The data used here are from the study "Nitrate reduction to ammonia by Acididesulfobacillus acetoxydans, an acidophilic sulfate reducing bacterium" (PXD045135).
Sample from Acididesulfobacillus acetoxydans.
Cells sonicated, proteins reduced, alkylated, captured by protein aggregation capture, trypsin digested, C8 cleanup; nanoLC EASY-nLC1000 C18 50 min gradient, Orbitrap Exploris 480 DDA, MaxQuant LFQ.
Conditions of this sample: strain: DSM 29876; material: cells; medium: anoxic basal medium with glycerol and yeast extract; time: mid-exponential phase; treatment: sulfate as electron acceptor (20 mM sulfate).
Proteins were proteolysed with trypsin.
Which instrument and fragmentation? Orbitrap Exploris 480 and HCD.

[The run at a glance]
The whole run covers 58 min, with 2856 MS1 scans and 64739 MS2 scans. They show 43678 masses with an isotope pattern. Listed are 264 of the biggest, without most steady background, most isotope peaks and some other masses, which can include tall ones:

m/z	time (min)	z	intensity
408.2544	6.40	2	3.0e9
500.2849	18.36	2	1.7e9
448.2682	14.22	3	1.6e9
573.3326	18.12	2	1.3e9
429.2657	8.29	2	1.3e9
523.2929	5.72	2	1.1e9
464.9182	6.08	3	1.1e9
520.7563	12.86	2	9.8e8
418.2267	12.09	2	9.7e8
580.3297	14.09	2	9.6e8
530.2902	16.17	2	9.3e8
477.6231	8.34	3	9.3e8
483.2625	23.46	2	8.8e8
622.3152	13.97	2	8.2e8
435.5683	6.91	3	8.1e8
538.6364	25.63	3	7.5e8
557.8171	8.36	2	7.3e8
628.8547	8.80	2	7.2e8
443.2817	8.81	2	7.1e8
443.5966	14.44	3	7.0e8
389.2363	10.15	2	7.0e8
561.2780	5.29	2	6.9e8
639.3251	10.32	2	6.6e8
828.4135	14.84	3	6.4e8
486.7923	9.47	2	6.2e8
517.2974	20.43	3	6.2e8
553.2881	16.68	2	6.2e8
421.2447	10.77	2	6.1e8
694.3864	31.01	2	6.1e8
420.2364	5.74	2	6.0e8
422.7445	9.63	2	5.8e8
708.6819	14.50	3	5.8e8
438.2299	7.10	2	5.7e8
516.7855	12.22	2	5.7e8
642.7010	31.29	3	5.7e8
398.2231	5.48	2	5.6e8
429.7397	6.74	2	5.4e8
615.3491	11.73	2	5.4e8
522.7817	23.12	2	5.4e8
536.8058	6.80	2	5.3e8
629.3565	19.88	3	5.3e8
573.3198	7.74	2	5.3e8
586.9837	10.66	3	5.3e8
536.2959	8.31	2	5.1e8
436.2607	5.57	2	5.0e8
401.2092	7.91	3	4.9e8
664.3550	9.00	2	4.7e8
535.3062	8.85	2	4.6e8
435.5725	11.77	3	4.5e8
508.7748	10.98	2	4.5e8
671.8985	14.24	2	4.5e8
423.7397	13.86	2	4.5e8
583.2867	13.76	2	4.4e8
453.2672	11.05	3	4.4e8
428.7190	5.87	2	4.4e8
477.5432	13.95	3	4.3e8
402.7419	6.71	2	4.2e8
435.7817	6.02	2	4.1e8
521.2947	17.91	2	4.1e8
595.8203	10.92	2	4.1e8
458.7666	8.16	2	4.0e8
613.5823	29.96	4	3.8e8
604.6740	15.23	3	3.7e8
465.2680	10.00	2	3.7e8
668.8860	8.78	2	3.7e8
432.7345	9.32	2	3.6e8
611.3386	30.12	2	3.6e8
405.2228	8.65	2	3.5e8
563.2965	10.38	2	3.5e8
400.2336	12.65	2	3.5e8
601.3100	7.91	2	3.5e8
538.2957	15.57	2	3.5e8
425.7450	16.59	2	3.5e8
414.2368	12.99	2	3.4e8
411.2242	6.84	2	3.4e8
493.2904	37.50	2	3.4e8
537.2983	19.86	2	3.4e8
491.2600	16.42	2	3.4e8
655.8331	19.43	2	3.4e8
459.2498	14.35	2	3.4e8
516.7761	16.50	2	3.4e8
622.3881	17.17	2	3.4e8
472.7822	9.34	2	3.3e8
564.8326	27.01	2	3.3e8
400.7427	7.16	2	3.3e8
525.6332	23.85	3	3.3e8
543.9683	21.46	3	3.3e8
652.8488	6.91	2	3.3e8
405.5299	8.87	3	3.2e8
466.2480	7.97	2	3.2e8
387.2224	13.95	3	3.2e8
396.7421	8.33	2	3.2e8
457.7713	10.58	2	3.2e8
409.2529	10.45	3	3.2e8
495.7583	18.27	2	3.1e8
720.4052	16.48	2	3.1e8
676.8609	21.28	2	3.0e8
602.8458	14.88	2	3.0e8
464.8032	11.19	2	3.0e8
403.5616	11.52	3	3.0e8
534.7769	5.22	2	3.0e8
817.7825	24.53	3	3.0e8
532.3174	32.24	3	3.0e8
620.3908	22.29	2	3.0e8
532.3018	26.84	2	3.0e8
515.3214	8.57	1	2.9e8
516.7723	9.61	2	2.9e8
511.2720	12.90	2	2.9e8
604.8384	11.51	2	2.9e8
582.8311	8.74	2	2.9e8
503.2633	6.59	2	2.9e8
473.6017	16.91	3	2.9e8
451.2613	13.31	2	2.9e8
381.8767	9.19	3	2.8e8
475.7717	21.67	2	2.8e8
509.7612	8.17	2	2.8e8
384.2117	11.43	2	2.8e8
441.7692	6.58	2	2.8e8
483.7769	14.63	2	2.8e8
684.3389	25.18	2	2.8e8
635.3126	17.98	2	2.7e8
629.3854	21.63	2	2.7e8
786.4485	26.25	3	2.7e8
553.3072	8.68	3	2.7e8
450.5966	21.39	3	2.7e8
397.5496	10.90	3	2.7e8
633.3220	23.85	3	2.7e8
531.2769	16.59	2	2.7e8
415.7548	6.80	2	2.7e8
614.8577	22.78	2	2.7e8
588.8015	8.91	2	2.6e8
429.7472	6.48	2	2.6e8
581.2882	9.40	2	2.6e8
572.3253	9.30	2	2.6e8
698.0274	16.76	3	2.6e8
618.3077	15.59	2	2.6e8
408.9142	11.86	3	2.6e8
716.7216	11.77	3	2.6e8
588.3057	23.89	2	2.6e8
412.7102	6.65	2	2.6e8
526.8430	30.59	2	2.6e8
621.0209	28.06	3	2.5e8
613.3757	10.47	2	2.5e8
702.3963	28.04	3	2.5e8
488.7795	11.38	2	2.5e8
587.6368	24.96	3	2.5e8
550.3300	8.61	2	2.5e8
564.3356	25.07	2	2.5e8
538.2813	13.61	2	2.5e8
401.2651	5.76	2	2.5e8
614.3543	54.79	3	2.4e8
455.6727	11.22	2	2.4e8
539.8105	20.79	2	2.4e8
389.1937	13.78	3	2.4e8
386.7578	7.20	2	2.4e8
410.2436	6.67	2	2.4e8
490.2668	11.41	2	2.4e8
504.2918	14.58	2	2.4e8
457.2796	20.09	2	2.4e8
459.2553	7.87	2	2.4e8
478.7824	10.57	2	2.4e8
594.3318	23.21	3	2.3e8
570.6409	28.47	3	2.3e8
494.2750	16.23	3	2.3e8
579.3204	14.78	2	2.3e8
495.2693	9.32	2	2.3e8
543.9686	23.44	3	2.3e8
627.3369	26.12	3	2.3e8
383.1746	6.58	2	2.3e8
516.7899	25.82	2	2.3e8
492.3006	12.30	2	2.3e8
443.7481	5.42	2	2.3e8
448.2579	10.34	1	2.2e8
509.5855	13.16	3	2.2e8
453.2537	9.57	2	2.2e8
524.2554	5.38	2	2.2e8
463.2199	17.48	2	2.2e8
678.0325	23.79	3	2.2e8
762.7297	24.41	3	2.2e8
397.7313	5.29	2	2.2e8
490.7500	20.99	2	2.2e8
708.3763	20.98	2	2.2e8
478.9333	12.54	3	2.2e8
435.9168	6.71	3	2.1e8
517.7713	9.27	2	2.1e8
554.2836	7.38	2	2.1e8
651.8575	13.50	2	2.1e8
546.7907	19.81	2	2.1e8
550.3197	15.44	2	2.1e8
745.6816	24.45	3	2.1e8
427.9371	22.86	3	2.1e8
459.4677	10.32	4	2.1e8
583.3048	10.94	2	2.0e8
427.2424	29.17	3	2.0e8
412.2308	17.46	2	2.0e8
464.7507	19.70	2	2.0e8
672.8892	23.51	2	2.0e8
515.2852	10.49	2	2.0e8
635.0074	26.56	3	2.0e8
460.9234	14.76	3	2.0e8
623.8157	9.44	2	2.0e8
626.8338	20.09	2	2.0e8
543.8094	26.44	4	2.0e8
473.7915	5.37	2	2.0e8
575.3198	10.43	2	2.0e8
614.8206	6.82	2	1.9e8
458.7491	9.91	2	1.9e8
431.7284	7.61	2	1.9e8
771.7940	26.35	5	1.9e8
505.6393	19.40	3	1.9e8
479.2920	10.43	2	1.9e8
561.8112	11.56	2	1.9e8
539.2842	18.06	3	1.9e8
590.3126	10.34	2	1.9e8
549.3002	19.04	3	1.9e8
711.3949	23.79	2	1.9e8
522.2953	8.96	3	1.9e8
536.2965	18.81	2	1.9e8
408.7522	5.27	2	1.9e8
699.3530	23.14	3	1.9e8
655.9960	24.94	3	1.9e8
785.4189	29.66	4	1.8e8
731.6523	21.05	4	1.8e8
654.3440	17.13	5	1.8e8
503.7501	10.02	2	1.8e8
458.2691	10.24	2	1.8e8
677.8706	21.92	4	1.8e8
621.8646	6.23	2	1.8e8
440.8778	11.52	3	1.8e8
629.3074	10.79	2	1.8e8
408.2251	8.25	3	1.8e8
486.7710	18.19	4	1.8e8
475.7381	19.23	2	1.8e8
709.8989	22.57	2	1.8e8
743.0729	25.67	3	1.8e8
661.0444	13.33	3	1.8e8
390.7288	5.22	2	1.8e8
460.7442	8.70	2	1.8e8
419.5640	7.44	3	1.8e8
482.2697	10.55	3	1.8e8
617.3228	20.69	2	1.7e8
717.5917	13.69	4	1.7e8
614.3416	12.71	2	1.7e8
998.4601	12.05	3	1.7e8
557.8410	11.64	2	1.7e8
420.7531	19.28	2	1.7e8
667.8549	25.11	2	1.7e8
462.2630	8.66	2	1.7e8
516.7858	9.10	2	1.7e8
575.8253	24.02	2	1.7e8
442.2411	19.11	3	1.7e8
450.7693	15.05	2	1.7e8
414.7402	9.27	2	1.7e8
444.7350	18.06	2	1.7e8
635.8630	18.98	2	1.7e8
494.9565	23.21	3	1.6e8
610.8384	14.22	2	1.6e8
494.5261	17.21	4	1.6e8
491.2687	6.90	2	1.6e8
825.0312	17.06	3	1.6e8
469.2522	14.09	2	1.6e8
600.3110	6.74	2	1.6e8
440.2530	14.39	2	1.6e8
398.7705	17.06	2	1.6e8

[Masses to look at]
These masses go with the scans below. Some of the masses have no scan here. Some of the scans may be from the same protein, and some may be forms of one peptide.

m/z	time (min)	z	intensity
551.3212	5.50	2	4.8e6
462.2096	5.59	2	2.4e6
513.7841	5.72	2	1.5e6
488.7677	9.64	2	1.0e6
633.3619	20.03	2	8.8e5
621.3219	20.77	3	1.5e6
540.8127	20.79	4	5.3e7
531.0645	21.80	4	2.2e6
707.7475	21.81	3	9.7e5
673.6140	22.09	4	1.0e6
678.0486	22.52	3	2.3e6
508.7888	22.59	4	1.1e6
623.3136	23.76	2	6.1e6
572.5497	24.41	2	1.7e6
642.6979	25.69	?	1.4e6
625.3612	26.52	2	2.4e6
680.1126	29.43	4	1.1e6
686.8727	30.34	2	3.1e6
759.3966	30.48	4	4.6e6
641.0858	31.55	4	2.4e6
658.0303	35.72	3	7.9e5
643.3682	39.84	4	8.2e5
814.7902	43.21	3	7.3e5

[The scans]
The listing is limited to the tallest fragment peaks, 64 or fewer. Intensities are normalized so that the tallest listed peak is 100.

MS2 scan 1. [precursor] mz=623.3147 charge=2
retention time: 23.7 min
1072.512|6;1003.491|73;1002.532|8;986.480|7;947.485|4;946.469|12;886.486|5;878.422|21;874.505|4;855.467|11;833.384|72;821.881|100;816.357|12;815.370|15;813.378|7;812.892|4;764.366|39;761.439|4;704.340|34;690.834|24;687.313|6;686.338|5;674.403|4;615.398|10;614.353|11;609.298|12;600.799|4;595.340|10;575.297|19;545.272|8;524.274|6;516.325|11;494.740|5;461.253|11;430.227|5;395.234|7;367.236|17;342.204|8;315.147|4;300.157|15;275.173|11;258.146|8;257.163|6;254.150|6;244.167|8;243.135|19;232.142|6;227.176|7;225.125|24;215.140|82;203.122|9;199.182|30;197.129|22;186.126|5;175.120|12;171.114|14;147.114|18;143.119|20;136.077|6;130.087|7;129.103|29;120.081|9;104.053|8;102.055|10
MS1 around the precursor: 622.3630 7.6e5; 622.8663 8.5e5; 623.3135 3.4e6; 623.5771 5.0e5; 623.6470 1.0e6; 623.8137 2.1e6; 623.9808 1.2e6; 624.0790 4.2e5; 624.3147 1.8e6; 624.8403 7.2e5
Peptide call: ELGLEENWQK (prob. 99%)
Fragment assignments: 102.055 [a1], 129.103 [y1-H2O], 130.087 [y1-NH3], 143.119 [int. LG-CO], 147.114 [y1], 171.114 [int. LG], 215.140 [a2], 225.125 [b2-H2O], 243.135 [b2], 257.163 [y2-H2O], 258.146 [y2-NH3], 275.173 [y2], 300.157 [b3], 315.147 [int. WQ], 395.234 [b4-H2O], 461.253 [y3], 524.274 [b5-H2O], 575.297 [y4], 687.313 [y5-NH3], 704.340 [y5], 815.370 [y6-H2O], 816.357 [y6-NH3], 833.384 [y6], 946.469 [y7], 1003.491 [y8]

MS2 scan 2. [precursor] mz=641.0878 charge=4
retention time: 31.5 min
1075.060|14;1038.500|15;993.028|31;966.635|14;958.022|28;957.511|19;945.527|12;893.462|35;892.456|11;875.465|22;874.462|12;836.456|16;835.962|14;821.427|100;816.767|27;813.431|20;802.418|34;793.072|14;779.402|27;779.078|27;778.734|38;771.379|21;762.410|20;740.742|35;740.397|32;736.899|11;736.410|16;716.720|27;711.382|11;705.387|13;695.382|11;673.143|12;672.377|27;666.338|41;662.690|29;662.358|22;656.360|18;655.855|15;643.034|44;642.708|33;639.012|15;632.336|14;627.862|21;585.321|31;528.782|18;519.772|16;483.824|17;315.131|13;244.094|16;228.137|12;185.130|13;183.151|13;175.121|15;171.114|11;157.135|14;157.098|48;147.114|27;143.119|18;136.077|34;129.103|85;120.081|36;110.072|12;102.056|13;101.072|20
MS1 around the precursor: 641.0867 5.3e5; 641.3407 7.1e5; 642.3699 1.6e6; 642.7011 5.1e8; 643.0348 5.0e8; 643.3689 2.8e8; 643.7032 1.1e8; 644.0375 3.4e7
Peptide call: VGADAYAKDAQQGVELARQWSAVK (prob. 99%)
Fragment assignments: 101.072 [immonium Q], 102.056 [immonium E], 129.103 [a2], 136.077 [immonium Y], 143.119 [int. AV-CO], 147.114 [y1], 157.098 [b2], 157.135 [int. LA-CO], 171.114 [int. AV], 185.130 [int. LA], 228.137 [b3], 244.094 [int. GAD], 315.131 [int. DAQ], 585.321 [y10-H2O²⁺], 662.358 [y18³⁺], 662.690 [y18³⁺ isotope], 672.377 [y12²⁺], 716.720 [y19³⁺], 736.410 [y13²⁺], 740.397 [y20³⁺], 778.734 [y21³⁺], 802.418 [y22³⁺], 821.427 [y23³⁺], 835.962 [y15²⁺], 893.462 [y16²⁺], 945.527 [y8], 957.511 [y17²⁺], 993.028 [y18²⁺]

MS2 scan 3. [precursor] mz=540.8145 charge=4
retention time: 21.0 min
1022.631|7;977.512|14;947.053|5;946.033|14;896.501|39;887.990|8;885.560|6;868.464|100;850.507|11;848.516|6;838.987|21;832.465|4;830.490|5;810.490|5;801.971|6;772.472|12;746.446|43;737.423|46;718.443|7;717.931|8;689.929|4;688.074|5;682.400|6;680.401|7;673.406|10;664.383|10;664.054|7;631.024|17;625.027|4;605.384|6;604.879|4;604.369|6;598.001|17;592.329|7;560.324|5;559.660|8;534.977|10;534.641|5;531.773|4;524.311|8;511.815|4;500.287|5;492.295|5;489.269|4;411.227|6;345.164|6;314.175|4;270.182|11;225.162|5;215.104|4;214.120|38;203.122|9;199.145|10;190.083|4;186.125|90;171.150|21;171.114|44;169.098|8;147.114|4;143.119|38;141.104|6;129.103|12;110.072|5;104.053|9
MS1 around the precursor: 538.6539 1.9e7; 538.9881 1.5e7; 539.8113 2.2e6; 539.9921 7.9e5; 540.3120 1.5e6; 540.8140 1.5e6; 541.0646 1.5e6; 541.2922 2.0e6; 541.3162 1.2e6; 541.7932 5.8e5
Peptide call: VAVVDGQGGGIGKHIVEQLRK (prob. 99%)
Fragment assignments: 110.072 [immonium H], 129.103 [y1-H2O], 143.119 [a2], 147.114 [y1], 171.114 [b2], 171.150 [int. VV-CO], 186.125 [int. GK], 199.145 [int. VV], 215.104 [int. VD], 270.182 [b3], 314.175 [int. VVD], 511.815 [y8²⁺], 559.660 [y16³⁺], 598.001 [y17³⁺], 604.369 [y10²⁺], 631.024 [y18³⁺], 664.054 [y19³⁺], 664.383 [y19³⁺ isotope], 673.406 [y5], 717.931 [y13²⁺], 746.446 [y14²⁺], 772.472 [y6], 801.971 [y15-NH3²⁺], 838.987 [y16²⁺], 885.560 [y7], 887.990 [y17-NH3²⁺], 896.501 [y17²⁺], 946.033 [y18²⁺], 1022.631 [y8]
Probably mixed in: NVMGGVLYTK/2 at m/z 541.29, with 214.120 [b2], 411.227 [y3], 524.311 [y4], 680.401 [y6], 737.423 [y7], 868.464 [y8]

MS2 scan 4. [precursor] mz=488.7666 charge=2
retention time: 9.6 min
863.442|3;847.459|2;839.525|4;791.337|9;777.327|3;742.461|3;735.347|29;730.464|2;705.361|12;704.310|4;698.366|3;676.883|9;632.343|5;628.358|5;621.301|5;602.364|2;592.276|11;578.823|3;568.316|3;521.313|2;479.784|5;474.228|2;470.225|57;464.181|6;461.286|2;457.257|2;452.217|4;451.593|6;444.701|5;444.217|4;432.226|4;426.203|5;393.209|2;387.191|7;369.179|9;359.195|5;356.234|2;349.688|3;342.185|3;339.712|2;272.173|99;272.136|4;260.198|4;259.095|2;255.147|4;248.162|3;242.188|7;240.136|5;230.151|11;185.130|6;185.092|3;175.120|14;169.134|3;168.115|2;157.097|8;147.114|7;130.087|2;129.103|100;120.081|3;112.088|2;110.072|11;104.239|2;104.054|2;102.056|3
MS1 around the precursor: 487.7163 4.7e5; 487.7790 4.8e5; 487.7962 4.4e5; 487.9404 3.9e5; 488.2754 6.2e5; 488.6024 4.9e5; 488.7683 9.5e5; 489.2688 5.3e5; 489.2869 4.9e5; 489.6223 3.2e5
Peptide call: IKNSFDPR (prob. 99%)
Fragment assignments: 112.088 [immonium R-NH3], 120.081 [immonium F], 175.120 [y1], 242.188 [b2], 255.147 [y2-NH3], 272.173 [y2], 356.234 [b3], 432.226 [y7²⁺], 464.181 [int. NSFD], 621.301 [y5], 705.361 [b6], 735.347 [y6], 863.442 [y7]

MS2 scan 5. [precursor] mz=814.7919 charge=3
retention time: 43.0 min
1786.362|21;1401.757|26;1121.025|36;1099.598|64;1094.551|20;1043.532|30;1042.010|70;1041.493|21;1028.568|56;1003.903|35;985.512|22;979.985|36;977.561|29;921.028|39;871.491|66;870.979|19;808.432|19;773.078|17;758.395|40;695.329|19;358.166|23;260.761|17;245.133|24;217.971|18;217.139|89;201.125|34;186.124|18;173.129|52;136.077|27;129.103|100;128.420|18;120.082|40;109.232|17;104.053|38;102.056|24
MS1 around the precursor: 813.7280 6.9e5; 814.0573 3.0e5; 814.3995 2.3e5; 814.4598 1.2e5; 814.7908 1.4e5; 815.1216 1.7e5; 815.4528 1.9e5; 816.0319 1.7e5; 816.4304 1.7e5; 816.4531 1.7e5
Peptide call: MLDELVNLIADLKEKEAVEAAK (prob. 60%)
Fragment assignments: 102.056 [immonium E], 104.053 [immonium M], 129.103 [y1-H2O], 201.125 [y2-NH3], 217.139 [a2], 245.133 [b2], 871.491 [y16²⁺], 921.028 [y17²⁺], 977.561 [y18²⁺], 1099.598 [y20²⁺], 1401.757 [y13]

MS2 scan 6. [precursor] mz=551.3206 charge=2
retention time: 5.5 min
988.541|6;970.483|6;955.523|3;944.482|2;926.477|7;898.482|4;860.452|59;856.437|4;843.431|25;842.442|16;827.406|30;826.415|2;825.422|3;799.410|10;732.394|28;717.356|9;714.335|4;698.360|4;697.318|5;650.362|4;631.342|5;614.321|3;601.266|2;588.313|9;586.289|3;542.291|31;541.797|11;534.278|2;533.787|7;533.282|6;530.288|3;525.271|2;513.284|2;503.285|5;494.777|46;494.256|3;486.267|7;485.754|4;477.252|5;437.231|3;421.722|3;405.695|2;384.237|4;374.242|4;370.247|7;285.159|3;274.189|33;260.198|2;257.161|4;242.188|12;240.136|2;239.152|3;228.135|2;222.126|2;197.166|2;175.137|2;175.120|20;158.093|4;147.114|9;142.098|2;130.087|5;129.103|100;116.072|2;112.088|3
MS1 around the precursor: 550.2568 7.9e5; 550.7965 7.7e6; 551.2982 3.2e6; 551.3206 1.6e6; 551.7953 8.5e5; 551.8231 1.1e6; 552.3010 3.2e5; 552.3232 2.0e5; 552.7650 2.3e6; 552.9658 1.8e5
Peptide call: IKQTQENIK (prob. 99%)
Fragment assignments: 129.103 [y1-H2O], 130.087 [y1-NH3], 147.114 [y1], 242.188 [b2], 260.198 [y2], 370.247 [b3], 374.242 [y3], 421.722 [b7²⁺], 486.267 [y8-NH3²⁺], 494.777 [y8²⁺], 503.285 [y4], 614.321 [y5-NH3], 631.342 [y5], 732.394 [y6], 825.422 [b7-NH3], 842.442 [b7], 843.431 [y7-NH3], 860.452 [y7], 955.523 [b8], 988.541 [y8]
Probably mixed in: LNREGQEVR/2 at m/z 550.80, with 175.120 [y1], 228.135 [b2], 274.189 [y2], 384.237 [b3], 513.284 [b4], 588.313 [y5], 698.360 [b6], 717.356 [y6], 827.406 [b7], 926.477 [b8]

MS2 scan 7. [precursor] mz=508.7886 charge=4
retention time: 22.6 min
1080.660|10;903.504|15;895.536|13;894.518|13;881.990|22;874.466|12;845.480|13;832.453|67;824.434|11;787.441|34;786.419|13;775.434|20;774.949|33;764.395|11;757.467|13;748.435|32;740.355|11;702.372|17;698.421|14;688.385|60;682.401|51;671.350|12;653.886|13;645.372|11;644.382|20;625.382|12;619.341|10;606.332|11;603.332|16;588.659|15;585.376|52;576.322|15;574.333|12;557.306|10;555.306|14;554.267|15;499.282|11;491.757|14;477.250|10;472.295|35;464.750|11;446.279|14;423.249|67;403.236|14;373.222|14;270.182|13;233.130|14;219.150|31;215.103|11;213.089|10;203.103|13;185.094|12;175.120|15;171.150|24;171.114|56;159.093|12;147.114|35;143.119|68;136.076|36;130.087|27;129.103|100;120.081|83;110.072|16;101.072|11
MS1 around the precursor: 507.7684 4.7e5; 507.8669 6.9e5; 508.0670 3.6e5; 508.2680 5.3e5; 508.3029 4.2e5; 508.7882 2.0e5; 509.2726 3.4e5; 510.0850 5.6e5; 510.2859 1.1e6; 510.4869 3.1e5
Against scan 3, the neutral mass is about 128.10 Da lighter. The peaks in common include scan 3's b2 and b3. Shifted by that mass, divided by the ion's charge: scan 3's y6 to 644.382 (y5 here), y7 to 757.467 (y6 here), y8 to 894.518 (y7 here), y13²⁺ to 653.886 (y12²⁺ here), y14²⁺ to 682.401 (y13²⁺ here).
Peptide call: VAVVDGQGGGIGKHIVEQLR (prob. 99%)
Fragment assignments: 101.072 [immonium Q], 110.072 [immonium H], 143.119 [a2], 171.114 [b2], 175.120 [y1], 270.182 [b3], 555.306 [y16³⁺], 625.382 [y11²⁺], 644.382 [y5], 645.372 [y12-NH3²⁺], 653.886 [y12²⁺], 682.401 [y13²⁺], 757.467 [y6], 774.949 [y15²⁺], 832.453 [y16²⁺], 881.990 [y17²⁺], 894.518 [y7]

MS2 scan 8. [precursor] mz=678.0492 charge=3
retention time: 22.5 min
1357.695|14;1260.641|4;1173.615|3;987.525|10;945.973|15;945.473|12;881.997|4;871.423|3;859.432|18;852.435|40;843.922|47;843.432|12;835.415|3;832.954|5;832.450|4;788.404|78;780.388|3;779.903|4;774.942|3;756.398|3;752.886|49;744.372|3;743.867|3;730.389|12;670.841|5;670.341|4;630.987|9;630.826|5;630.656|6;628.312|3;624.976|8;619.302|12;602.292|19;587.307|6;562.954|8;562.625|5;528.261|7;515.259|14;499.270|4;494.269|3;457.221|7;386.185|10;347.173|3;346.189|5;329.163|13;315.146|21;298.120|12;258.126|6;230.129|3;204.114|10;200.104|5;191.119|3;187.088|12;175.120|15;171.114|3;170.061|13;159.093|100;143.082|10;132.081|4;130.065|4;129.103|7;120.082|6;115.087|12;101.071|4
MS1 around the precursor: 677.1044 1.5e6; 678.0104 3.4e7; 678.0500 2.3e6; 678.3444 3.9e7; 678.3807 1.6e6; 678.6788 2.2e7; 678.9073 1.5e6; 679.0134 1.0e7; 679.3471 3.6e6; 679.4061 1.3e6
Same neutral mass as scan 7, at another charge and at about the same time. The peaks in common include that scan's b2, y1, y15²⁺ and y16²⁺.
Peptide call: VAVVDGQGGGIGKHIVEQLR (prob. 90%)
Fragment assignments: 101.071 [immonium Q], 171.114 [b2], 175.120 [y1], 774.942 [y15²⁺], 832.450 [y16²⁺], 832.954 [y16²⁺ isotope]
Probably mixed in: AAWQAFPSWKEKSPQDR/3 at m/z 678.01, with 143.082 [b2], 329.163 [b3], 457.221 [b4], 515.259 [y4], 528.261 [b5], 602.292 [y5], 730.389 [y6], 859.432 [y7], 987.525 [y8], 1173.615 [y9], 1260.641 [y10], 1357.695 [y11]

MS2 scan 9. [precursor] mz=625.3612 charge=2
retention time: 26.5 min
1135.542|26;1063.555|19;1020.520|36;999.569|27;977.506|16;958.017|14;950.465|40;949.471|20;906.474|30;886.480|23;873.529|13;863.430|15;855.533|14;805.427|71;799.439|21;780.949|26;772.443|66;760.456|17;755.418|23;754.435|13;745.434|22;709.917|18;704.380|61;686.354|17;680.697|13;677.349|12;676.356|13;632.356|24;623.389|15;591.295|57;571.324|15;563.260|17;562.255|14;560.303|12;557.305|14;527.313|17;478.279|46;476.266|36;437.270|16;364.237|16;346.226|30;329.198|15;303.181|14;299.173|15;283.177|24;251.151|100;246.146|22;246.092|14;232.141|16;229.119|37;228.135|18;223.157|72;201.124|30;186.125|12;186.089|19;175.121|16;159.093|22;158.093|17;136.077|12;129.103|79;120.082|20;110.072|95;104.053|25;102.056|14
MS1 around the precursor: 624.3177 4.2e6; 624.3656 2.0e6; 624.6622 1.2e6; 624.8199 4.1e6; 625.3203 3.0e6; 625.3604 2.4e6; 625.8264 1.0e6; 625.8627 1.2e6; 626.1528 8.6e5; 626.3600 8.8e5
Peptide call: HLLNPGKIMNL (prob. 99%)
Fragment assignments: 104.053 [immonium M], 110.072 [immonium H], 223.157 [a2], 228.135 [y2-H2O], 229.119 [y2-NH3], 246.146 [y2], 251.151 [b2], 283.177 [int. PGK], 346.226 [b3-H2O], 364.237 [b3], 437.270 [b8²⁺], 478.279 [b4], 632.356 [b6], 755.418 [y7-NH3], 760.456 [b7], 772.443 [y7], 855.533 [b8-H2O], 873.529 [b8], 886.480 [y8], 999.569 [y9]
Probably mixed in: LDNTTLDMLGR/2 at m/z 624.82, with 175.121 [y1], 232.141 [y2], 476.266 [y4], 591.295 [y5], 704.380 [y6], 805.427 [y7], 906.474 [y8], 1020.520 [y9], 1135.542 [y10]

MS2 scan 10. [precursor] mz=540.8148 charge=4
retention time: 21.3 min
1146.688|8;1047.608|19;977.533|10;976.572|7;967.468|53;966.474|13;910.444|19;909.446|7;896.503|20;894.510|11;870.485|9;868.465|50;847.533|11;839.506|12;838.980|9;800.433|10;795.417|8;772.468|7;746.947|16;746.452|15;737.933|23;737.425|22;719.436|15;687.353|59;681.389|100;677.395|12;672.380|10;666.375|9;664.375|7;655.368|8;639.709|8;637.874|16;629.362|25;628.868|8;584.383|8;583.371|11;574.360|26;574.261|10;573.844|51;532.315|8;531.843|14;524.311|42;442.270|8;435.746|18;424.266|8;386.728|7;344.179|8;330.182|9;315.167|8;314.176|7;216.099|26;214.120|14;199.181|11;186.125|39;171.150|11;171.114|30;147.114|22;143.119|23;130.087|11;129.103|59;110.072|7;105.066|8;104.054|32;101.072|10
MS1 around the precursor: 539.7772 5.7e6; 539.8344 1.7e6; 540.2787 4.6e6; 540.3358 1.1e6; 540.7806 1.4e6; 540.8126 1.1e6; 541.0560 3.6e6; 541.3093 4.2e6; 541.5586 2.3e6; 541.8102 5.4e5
The same precursor as scan 3 and at about the same time. The peaks in common include scan 3's b2, y1, y6, y14²⁺, y16²⁺ and y17²⁺.
Peptide call: VAVVDGQGGGIGKHIVEQLRK (prob. 90%)
Fragment assignments: 101.072 [immonium Q], 110.072 [immonium H], 129.103 [y1-H2O], 130.087 [y1-NH3], 143.119 [a2], 147.114 [y1], 171.114 [b2], 737.425 [y14-H2O²⁺], 737.933 [y14-NH3²⁺], 746.452 [y14²⁺], 746.947 [y14²⁺ isotope], 772.468 [y6], 800.433 [b17-NH3²⁺], 838.980 [y16²⁺], 896.503 [y17²⁺]

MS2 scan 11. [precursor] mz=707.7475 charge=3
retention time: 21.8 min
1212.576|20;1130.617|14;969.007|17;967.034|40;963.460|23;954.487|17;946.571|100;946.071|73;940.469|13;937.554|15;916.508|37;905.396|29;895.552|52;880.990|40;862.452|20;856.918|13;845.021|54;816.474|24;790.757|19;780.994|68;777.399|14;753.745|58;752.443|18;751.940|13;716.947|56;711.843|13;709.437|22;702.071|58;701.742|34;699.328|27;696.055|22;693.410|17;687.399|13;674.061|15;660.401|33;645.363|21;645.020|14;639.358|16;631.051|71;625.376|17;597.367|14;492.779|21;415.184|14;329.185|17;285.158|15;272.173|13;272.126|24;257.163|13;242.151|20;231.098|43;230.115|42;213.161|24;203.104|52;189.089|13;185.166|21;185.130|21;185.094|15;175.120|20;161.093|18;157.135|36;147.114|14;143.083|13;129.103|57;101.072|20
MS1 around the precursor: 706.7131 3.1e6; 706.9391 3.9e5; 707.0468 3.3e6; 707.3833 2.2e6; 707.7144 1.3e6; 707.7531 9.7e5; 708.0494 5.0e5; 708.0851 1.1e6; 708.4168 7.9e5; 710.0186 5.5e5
Peptide call: TETTQKLNNIRIPPQVLR (prob. 90%)
Fragment assignments: 101.072 [immonium Q], 175.120 [y1], 203.104 [a2], 231.098 [b2], 415.184 [b4-H2O], 597.367 [y15³⁺], 631.051 [y16³⁺], 660.401 [y11²⁺], 674.061 [y17³⁺], 701.742 [parent-H2O³⁺], 702.071 [parent-NH3³⁺], 709.437 [y6], 716.947 [y12²⁺], 780.994 [y13²⁺], 845.021 [y14²⁺], 895.552 [y15²⁺], 937.554 [y16-NH3²⁺], 946.071 [y16²⁺], 946.571 [y16²⁺ isotope]

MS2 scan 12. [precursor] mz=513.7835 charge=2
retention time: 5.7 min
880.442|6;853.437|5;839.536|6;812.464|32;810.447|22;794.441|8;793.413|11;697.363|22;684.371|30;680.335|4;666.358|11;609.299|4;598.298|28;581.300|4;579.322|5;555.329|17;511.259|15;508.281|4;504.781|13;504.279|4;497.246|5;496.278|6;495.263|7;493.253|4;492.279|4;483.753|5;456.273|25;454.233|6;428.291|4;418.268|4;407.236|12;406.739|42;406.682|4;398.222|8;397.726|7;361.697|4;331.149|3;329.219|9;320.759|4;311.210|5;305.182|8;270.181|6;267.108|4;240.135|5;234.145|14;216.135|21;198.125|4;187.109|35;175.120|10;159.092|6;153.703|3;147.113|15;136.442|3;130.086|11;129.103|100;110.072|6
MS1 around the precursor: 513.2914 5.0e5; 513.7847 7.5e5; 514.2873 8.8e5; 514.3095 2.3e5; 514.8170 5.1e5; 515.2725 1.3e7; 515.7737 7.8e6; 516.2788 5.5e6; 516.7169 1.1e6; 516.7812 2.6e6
Peptide call: DVKEHLASK (prob. 99%)
Fragment assignments: 110.072 [immonium H], 129.103 [y1-H2O], 130.086 [y1-NH3], 147.113 [y1], 187.109 [a2], 216.135 [y2-H2O], 234.145 [y2], 267.108 [int. EH], 305.182 [y3], 361.697 [b6²⁺], 397.726 [y7-H2O²⁺], 398.222 [y7-NH3²⁺], 406.739 [y7²⁺], 418.268 [y4], 454.233 [b4-H2O], 456.273 [y8²⁺], 504.781 [parent-H2O²⁺], 555.329 [y5], 609.299 [b5], 666.358 [y6-H2O], 684.371 [y6], 793.413 [b7], 794.441 [y7-H2O], 812.464 [y7], 880.442 [b8]

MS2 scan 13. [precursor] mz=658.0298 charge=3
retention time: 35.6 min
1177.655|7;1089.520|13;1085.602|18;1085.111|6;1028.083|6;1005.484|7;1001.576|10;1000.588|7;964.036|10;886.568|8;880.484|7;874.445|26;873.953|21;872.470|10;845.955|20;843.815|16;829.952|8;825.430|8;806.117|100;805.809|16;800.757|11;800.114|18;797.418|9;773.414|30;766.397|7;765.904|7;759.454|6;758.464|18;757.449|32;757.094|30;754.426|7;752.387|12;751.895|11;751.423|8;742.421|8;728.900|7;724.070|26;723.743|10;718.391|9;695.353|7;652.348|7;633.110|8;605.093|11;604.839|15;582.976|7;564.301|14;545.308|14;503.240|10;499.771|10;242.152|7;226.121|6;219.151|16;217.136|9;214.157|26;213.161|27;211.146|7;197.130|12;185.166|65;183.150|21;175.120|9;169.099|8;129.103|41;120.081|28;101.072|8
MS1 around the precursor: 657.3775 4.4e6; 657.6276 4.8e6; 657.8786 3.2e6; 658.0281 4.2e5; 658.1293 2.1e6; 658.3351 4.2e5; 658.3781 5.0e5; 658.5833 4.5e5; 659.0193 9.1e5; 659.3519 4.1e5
Peptide call: APLPHQIEALVDEVERR (prob. 90%)
Fragment assignments: 101.072 [immonium Q], 169.099 [b2], 175.120 [y1], 499.771 [y8-NH3²⁺], 652.348 [parent-NH3³⁺], 728.900 [y12²⁺], 757.449 [b7], 797.418 [y13²⁺], 845.955 [y14²⁺]

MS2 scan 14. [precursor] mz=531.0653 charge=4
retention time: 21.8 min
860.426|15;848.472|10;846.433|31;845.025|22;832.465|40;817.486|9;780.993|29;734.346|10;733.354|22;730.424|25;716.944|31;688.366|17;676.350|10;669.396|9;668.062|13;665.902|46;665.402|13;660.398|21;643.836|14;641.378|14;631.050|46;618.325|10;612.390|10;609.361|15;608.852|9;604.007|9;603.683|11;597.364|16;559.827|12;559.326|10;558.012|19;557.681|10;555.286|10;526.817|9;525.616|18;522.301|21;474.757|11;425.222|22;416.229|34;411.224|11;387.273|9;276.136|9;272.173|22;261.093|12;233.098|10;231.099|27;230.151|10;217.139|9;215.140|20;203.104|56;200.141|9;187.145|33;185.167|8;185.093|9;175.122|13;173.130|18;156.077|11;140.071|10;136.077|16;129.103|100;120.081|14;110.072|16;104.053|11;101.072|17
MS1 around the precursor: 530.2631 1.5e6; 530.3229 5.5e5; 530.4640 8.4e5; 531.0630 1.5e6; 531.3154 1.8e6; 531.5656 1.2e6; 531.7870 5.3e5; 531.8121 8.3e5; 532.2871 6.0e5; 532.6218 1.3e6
The same neutral mass as scan 11, at another charge and at about the same time. The peaks in common include that scan's b2, y1, y11²⁺, y12²⁺, y13²⁺, y14²⁺, y15³⁺ and y16³⁺.
Peptide call: TETTQKLNNIRIPPQVLR (prob. 99%)
Fragment assignments: 101.072 [immonium Q], 175.122 [y1], 203.104 [a2], 231.099 [b2], 387.273 [y3], 597.364 [y15³⁺], 612.390 [y5], 631.050 [y16³⁺], 660.398 [y11²⁺], 716.944 [y12²⁺], 780.993 [y13²⁺], 845.025 [y14²⁺]

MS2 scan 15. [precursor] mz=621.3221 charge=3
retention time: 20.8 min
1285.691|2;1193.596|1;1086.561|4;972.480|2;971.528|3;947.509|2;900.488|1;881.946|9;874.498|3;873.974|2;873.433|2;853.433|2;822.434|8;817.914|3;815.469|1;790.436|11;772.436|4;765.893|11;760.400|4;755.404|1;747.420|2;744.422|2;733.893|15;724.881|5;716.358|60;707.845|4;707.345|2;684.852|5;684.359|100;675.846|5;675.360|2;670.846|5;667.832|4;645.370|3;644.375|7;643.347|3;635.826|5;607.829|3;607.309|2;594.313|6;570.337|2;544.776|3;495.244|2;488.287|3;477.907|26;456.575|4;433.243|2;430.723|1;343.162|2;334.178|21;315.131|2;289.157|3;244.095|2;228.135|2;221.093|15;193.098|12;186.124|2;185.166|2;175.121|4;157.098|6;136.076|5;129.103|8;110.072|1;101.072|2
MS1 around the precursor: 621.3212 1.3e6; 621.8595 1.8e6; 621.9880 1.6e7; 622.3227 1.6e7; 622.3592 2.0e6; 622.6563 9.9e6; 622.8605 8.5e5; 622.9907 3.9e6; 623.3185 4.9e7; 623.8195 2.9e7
Compared with scan 2, this peptide measures about 699.38 Da lighter. The peaks in common include scan 2's b2 and b3. Moved by the same mass, divided by the ion's charge: scan 2's y17²⁺ to 607.829 (y11²⁺ here), y18²⁺ to 643.347 (y12²⁺ here).
Peptide call: VGADAYAKDAQQGVELAR (prob. 99%)
Fragment assignments: 101.072 [immonium Q], 129.103 [a2], 136.076 [immonium Y], 157.098 [b2], 175.121 [y1], 228.135 [b3], 244.095 [int. GAD], 315.131 [int. DAQ], 343.162 [b4], 488.287 [y4], 607.829 [y11²⁺], 643.347 [y12²⁺], 644.375 [y6], 724.881 [y13²⁺], 755.404 [y7-NH3], 760.400 [y14²⁺], 772.436 [y7], 817.914 [y15²⁺], 853.433 [y16²⁺], 873.433 [y17-NH3²⁺], 881.946 [y17²⁺], 900.488 [y8], 971.528 [y9], 1086.561 [y10], 1285.691 [y12]

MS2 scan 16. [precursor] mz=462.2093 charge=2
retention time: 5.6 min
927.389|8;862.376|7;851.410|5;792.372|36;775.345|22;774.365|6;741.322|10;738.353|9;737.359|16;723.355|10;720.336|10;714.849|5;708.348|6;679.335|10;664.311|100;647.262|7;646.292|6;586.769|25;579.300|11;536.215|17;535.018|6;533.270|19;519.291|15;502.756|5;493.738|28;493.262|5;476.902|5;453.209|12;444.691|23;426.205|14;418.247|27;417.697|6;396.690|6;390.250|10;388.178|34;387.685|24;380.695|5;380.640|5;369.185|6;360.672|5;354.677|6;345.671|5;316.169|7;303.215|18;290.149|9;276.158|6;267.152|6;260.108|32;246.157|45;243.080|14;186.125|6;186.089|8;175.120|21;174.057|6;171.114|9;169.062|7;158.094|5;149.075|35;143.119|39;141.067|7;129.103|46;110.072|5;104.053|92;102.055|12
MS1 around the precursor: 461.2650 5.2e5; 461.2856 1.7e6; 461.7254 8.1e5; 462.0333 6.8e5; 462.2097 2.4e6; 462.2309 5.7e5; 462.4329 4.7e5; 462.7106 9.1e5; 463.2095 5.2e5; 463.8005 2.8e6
Peptide call: MQMDDRK (prob. 99%)
Fragment assignments: 104.053 [immonium M], 129.103 [y1-H2O], 243.080 [b2-NH3], 260.108 [b2], 303.215 [y2], 380.640 [b6-NH3²⁺], 387.685 [y6-H2O²⁺], 388.178 [y6-NH3²⁺], 396.690 [y6²⁺], 418.247 [y3], 453.209 [parent-H2O²⁺], 533.270 [y4], 664.311 [y5], 774.365 [y6-H2O], 775.345 [y6-NH3], 792.372 [y6]

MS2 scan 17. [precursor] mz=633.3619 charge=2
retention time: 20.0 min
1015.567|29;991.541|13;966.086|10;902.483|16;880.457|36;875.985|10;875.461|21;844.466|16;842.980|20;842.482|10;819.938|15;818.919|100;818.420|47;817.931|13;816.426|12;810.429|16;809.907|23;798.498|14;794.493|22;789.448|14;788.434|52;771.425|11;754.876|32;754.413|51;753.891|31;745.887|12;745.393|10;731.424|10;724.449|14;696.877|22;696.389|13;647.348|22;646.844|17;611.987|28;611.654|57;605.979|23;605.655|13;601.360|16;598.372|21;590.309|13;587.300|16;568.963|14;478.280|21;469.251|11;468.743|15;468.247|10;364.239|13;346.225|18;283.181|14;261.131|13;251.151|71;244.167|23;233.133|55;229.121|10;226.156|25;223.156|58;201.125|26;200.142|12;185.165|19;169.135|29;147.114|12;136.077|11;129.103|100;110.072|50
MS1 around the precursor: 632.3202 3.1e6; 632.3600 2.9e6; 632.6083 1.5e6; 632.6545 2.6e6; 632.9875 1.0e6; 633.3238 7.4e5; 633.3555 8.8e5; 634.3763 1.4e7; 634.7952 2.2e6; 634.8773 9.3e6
Compared with scan 9, this peptide measures about 16.00 Da heavier. Shared peaks include that scan's b2, b3 and b4. Moved by the same mass: scan 9's y7 to 788.434, y8 to 902.483, y9 to 1015.567.
Peptide call: HLLNPGKIM[+15.9949]NL (prob. 90%)
Fragment assignments: 110.072 [immonium H], 223.156 [a2], 229.121 [y2-NH3], 251.151 [b2], 346.225 [b3-H2O], 364.239 [b3], 478.280 [b4], 601.360 [parent-CH4SO²⁺], 788.434 [y7], 902.483 [y8], 1015.567 [y9]

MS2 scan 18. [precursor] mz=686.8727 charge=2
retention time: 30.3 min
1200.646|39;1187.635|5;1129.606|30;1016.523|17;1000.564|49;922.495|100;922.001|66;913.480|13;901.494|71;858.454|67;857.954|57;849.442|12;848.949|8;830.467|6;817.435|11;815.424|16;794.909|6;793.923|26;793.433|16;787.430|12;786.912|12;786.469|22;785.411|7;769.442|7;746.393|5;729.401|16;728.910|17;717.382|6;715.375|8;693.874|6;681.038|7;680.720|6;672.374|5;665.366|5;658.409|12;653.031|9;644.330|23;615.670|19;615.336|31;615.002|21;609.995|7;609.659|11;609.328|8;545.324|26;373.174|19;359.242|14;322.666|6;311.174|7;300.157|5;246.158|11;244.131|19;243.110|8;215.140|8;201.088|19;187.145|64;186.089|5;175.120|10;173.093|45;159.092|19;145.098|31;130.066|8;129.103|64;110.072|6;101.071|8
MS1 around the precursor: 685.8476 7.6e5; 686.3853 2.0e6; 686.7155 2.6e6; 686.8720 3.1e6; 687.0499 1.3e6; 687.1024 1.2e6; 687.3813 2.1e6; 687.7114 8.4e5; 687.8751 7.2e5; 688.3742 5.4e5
Peptide call: TAAEVDQLWLAR (prob. 99%)
Fragment assignments: 101.071 [immonium Q], 145.098 [a2], 159.092 [immonium W], 173.093 [b2], 175.120 [y1], 244.131 [b3], 246.158 [y2], 300.157 [int. AEV], 359.242 [y3], 373.174 [b4], 545.324 [y4], 658.409 [y5], 769.442 [y6-NH3], 786.469 [y6], 901.494 [y7], 1000.564 [y8], 1129.606 [y9], 1200.646 [y10]

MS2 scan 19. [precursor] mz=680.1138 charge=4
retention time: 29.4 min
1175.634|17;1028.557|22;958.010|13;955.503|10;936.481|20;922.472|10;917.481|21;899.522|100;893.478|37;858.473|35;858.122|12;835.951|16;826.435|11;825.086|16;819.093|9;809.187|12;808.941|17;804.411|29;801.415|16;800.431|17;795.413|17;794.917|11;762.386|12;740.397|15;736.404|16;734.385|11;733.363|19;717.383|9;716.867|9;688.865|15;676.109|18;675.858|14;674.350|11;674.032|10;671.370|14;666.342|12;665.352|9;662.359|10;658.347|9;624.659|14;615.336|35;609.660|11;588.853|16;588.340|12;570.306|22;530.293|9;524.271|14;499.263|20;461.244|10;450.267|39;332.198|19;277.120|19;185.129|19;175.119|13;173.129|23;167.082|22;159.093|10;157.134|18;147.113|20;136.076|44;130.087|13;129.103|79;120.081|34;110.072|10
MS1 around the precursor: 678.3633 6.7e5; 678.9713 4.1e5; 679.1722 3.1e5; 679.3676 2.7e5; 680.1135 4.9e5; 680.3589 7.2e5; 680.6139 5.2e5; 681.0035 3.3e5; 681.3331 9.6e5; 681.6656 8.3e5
Against scan 2, the neutral mass is about 156.10 Da heavier. The peaks in common include scan 2's y1, y13²⁺, y15²⁺, y16²⁺, y18³⁺ and y20³⁺.
Peptide call: RVGADAYAKDAQQGVELARQWSAVK (prob. 90%)
Fragment assignments: 129.103 [y1-H2O], 130.087 [y1-NH3], 136.076 [immonium Y], 147.113 [y1], 159.093 [immonium W], 499.263 [b5], 524.271 [b10²⁺], 570.306 [b6], 662.359 [y18³⁺], 675.858 [parent-NH3⁴⁺], 676.109 [parent-NH3⁴⁺ isotope], 733.363 [b7], 736.404 [y13²⁺], 740.397 [y20³⁺], 800.431 [y14²⁺], 804.411 [b8], 835.951 [y15²⁺], 893.478 [y16²⁺], 922.472 [b18²⁺]

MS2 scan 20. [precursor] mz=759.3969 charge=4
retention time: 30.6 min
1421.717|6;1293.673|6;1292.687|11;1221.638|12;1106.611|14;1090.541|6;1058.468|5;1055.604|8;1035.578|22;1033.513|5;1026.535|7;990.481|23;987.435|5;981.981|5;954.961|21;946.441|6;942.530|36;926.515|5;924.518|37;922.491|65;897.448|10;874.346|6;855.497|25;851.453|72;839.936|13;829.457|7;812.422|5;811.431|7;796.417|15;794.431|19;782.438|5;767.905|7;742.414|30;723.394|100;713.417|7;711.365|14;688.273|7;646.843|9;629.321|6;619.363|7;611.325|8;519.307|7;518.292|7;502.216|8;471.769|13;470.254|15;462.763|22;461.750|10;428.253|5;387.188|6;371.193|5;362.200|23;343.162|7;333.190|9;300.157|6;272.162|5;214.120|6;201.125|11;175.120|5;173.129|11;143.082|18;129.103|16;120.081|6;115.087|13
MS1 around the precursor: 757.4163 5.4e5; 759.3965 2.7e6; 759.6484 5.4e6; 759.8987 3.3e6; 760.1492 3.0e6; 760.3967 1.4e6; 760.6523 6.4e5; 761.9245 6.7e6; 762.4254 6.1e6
Peptide call: AAAEKTGLISLADDSGLEADALAGAPGVHSAR (prob. 99%)
Fragment assignments: 115.087 [a2], 143.082 [b2], 173.129 [int. IS-CO], 175.120 [y1], 201.125 [int. IS], 214.120 [b3], 272.162 [int. TGL], 300.157 [int. LAD], 333.190 [y3], 343.162 [b4], 362.200 [y7²⁺], 371.193 [int. GLEA], 387.188 [int. SLAD], 428.253 [b9²⁺], 461.750 [y10²⁺], 462.763 [b10-H2O²⁺], 470.254 [y4], 471.769 [b10²⁺], 518.292 [y11²⁺], 519.307 [b11-H2O²⁺], 611.325 [y13²⁺], 646.843 [y14²⁺], 711.365 [y15²⁺], 723.394 [y7], 742.414 [b8], 767.905 [y16²⁺], 794.431 [y8], 796.417 [y17²⁺], 839.936 [y18²⁺], 851.453 [y9], 855.497 [b9], 897.448 [y19²⁺], 922.491 [y10], 924.518 [b10-H2O], 942.530 [b10], 946.441 [y20-NH3²⁺], 954.961 [y20²⁺], 990.481 [y21²⁺], 1035.578 [y11], 1090.541 [y23²⁺], 1106.611 [y12], 1221.638 [y13], 1292.687 [y14], 1421.717 [y15]

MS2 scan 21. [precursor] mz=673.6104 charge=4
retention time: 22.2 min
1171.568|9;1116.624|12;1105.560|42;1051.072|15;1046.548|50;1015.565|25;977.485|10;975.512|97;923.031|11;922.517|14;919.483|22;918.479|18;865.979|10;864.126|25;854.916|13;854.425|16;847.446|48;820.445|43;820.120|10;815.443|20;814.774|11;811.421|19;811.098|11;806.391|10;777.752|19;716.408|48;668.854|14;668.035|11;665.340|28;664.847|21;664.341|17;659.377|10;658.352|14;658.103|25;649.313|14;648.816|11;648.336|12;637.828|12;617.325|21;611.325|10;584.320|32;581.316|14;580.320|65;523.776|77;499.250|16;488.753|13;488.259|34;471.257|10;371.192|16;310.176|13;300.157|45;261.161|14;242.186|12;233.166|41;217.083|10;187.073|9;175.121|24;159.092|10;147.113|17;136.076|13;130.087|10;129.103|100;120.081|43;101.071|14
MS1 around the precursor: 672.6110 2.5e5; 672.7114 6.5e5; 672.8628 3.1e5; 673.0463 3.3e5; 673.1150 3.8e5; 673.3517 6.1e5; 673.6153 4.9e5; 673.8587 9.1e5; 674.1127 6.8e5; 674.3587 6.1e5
Peptide call: FLSENAGELTPHQLKDVKEHLASK (prob. 90%)
Fragment assignments: 101.071 [immonium Q], 120.081 [immonium F], 129.103 [y1-H2O], 130.087 [y1-NH3], 147.113 [y1], 233.166 [a2], 261.161 [b2], 648.816 [b12²⁺], 649.313 [b12²⁺ isotope], 811.098 [y22³⁺], 815.443 [y14²⁺], 865.979 [y15²⁺], 922.517 [y16²⁺], 1015.565 [y18²⁺], 1051.072 [y19²⁺]

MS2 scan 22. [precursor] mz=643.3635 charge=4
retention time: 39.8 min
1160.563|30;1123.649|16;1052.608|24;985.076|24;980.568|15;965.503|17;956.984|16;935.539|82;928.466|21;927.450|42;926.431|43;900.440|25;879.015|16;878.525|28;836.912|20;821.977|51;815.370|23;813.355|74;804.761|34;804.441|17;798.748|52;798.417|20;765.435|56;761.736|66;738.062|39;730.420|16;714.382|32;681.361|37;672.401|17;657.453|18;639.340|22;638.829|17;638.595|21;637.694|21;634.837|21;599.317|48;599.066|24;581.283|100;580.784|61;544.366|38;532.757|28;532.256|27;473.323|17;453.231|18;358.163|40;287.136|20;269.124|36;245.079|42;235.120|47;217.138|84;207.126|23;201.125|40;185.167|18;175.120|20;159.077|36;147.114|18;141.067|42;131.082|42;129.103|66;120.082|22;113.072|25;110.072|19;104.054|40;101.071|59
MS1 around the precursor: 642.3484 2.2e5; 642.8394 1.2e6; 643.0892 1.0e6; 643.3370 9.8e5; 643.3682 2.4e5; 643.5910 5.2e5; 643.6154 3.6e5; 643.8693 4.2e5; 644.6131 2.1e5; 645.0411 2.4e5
Peptide call: MLDELVNLIADLKEKEAVEAAKK (prob. 90%)
Fragment assignments: 104.054 [immonium M], 129.103 [y1-H2O], 147.114 [y1], 217.138 [a2], 672.401 [y12²⁺], 765.435 [y14²⁺], 821.977 [y15²⁺], 878.525 [y16²⁺], 935.539 [y17²⁺], 985.076 [y18²⁺]
Probably mixed in: GTQAAVLVDRFHIPHISTGDMFR/4 at m/z 642.84, with 159.077 [b2], 175.120 [y1], 287.136 [b3], 453.231 [y3], 813.355 [y7], 1160.563 [y10]

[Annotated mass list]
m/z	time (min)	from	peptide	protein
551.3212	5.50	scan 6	IKQTQENIK	Uncharacterized protein (A0A8S0VXD1)
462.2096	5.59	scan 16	MQMDDRK	hrcA
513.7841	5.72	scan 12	DVKEHLASK	Uncharacterized protein (A0A8S0VXD1)
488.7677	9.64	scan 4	IKNSFDPR	CO dehydrogenase flavoprotein-like, FAD-binding, subdomain 2 (A0A8S0WDR4)
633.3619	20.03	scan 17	HLLNPGKIM[+15.9949]NL	CO dehydrogenase flavoprotein-like, FAD-binding, subdomain 2 (A0A8S0WDR4)
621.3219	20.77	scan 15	VGADAYAKDAQQGVELAR	Cobalamin (Vitamin B12)-binding domain protein (A0A8S0WX69)
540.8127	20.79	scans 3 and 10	VAVVDGQGGGIGKHIVEQLRK	DUF3842 family protein (A0A8S0Y364)
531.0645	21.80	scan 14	TETTQKLNNIRIPPQVLR	Uncharacterized protein (A0A8S0VWZ9)
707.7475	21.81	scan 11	TETTQKLNNIRIPPQVLR	Uncharacterized protein (A0A8S0VWZ9)
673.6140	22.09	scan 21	FLSENAGELTPHQLKDVKEHLASK	Uncharacterized protein (A0A8S0VXD1)
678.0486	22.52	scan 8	VAVVDGQGGGIGKHIVEQLR	DUF3842 family protein (A0A8S0Y364)
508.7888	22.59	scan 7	VAVVDGQGGGIGKHIVEQLR	DUF3842 family protein (A0A8S0Y364)
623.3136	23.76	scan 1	ELGLEENWQK	Uncharacterized protein (A0A8S0VWZ9)
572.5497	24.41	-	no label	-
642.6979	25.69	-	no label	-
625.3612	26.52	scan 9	HLLNPGKIMNL	CO dehydrogenase flavoprotein-like, FAD-binding, subdomain 2 (A0A8S0WDR4)
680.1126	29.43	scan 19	RVGADAYAKDAQQGVELARQWSAVK	Cobalamin (Vitamin B12)-binding domain protein (A0A8S0WX69)
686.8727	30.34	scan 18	TAAEVDQLWLAR	CO dehydrogenase flavoprotein-like, FAD-binding, subdomain 2 (A0A8S0WDR4)
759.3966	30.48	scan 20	AAAEKTGLISLADDSGLEADALAGAPGVHSAR	dITP/XTP pyrophosphatase (A0A8S0XUJ2)
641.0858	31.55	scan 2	VGADAYAKDAQQGVELARQWSAVK	Cobalamin (Vitamin B12)-binding domain protein (A0A8S0WX69)
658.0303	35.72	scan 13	APLPHQIEALVDEVERR	DUF3842 family protein (A0A8S0Y364)
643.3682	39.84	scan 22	MLDELVNLIADLKEKEAVEAAKK	Cobalamin (Vitamin B12)-binding domain protein (A0A8S0WX69)
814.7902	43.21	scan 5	MLDELVNLIADLKEKEAVEAAK (uncertain)	Cobalamin (Vitamin B12)-binding domain protein (A0A8S0WX69), if the peptide is right

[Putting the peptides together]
- Scans 1, 11 and 14: 2 peptides of Uncharacterized protein (DEACI_2079, A0A8S0VWZ9). These scans cover residues 2-29 of its 56 residues.
- Scans 2, 15, 19 and 22: 4 peptides of Cobalamin (Vitamin B12)-binding domain protein (DEACI_1424, A0A8S0WX69). These scans cover residues 1-23 and 187-211 of its 211 residues. Scan 5 may belong here too.
- Scans 3, 7, 8, 10 and 13: 3 peptides of DUF3842 family protein (DEACI_2342, A0A8S0Y364). These scans cover residues 3-23 and 117-133 of its 136 residues.
- Scans 4, 9, 17 and 18: 3 peptides of CO dehydrogenase flavoprotein-like, FAD-binding, subdomain 2 (DEACI_0105, A0A8S0WDR4). These scans cover residues 311-322 and 441-459 of its 459 residues.
- Scans 6, 12 and 21: 3 peptides of Uncharacterized protein (DEACI_2462, A0A8S0VXD1). These scans cover residues 17-25 and 30-53 of its 65 residues.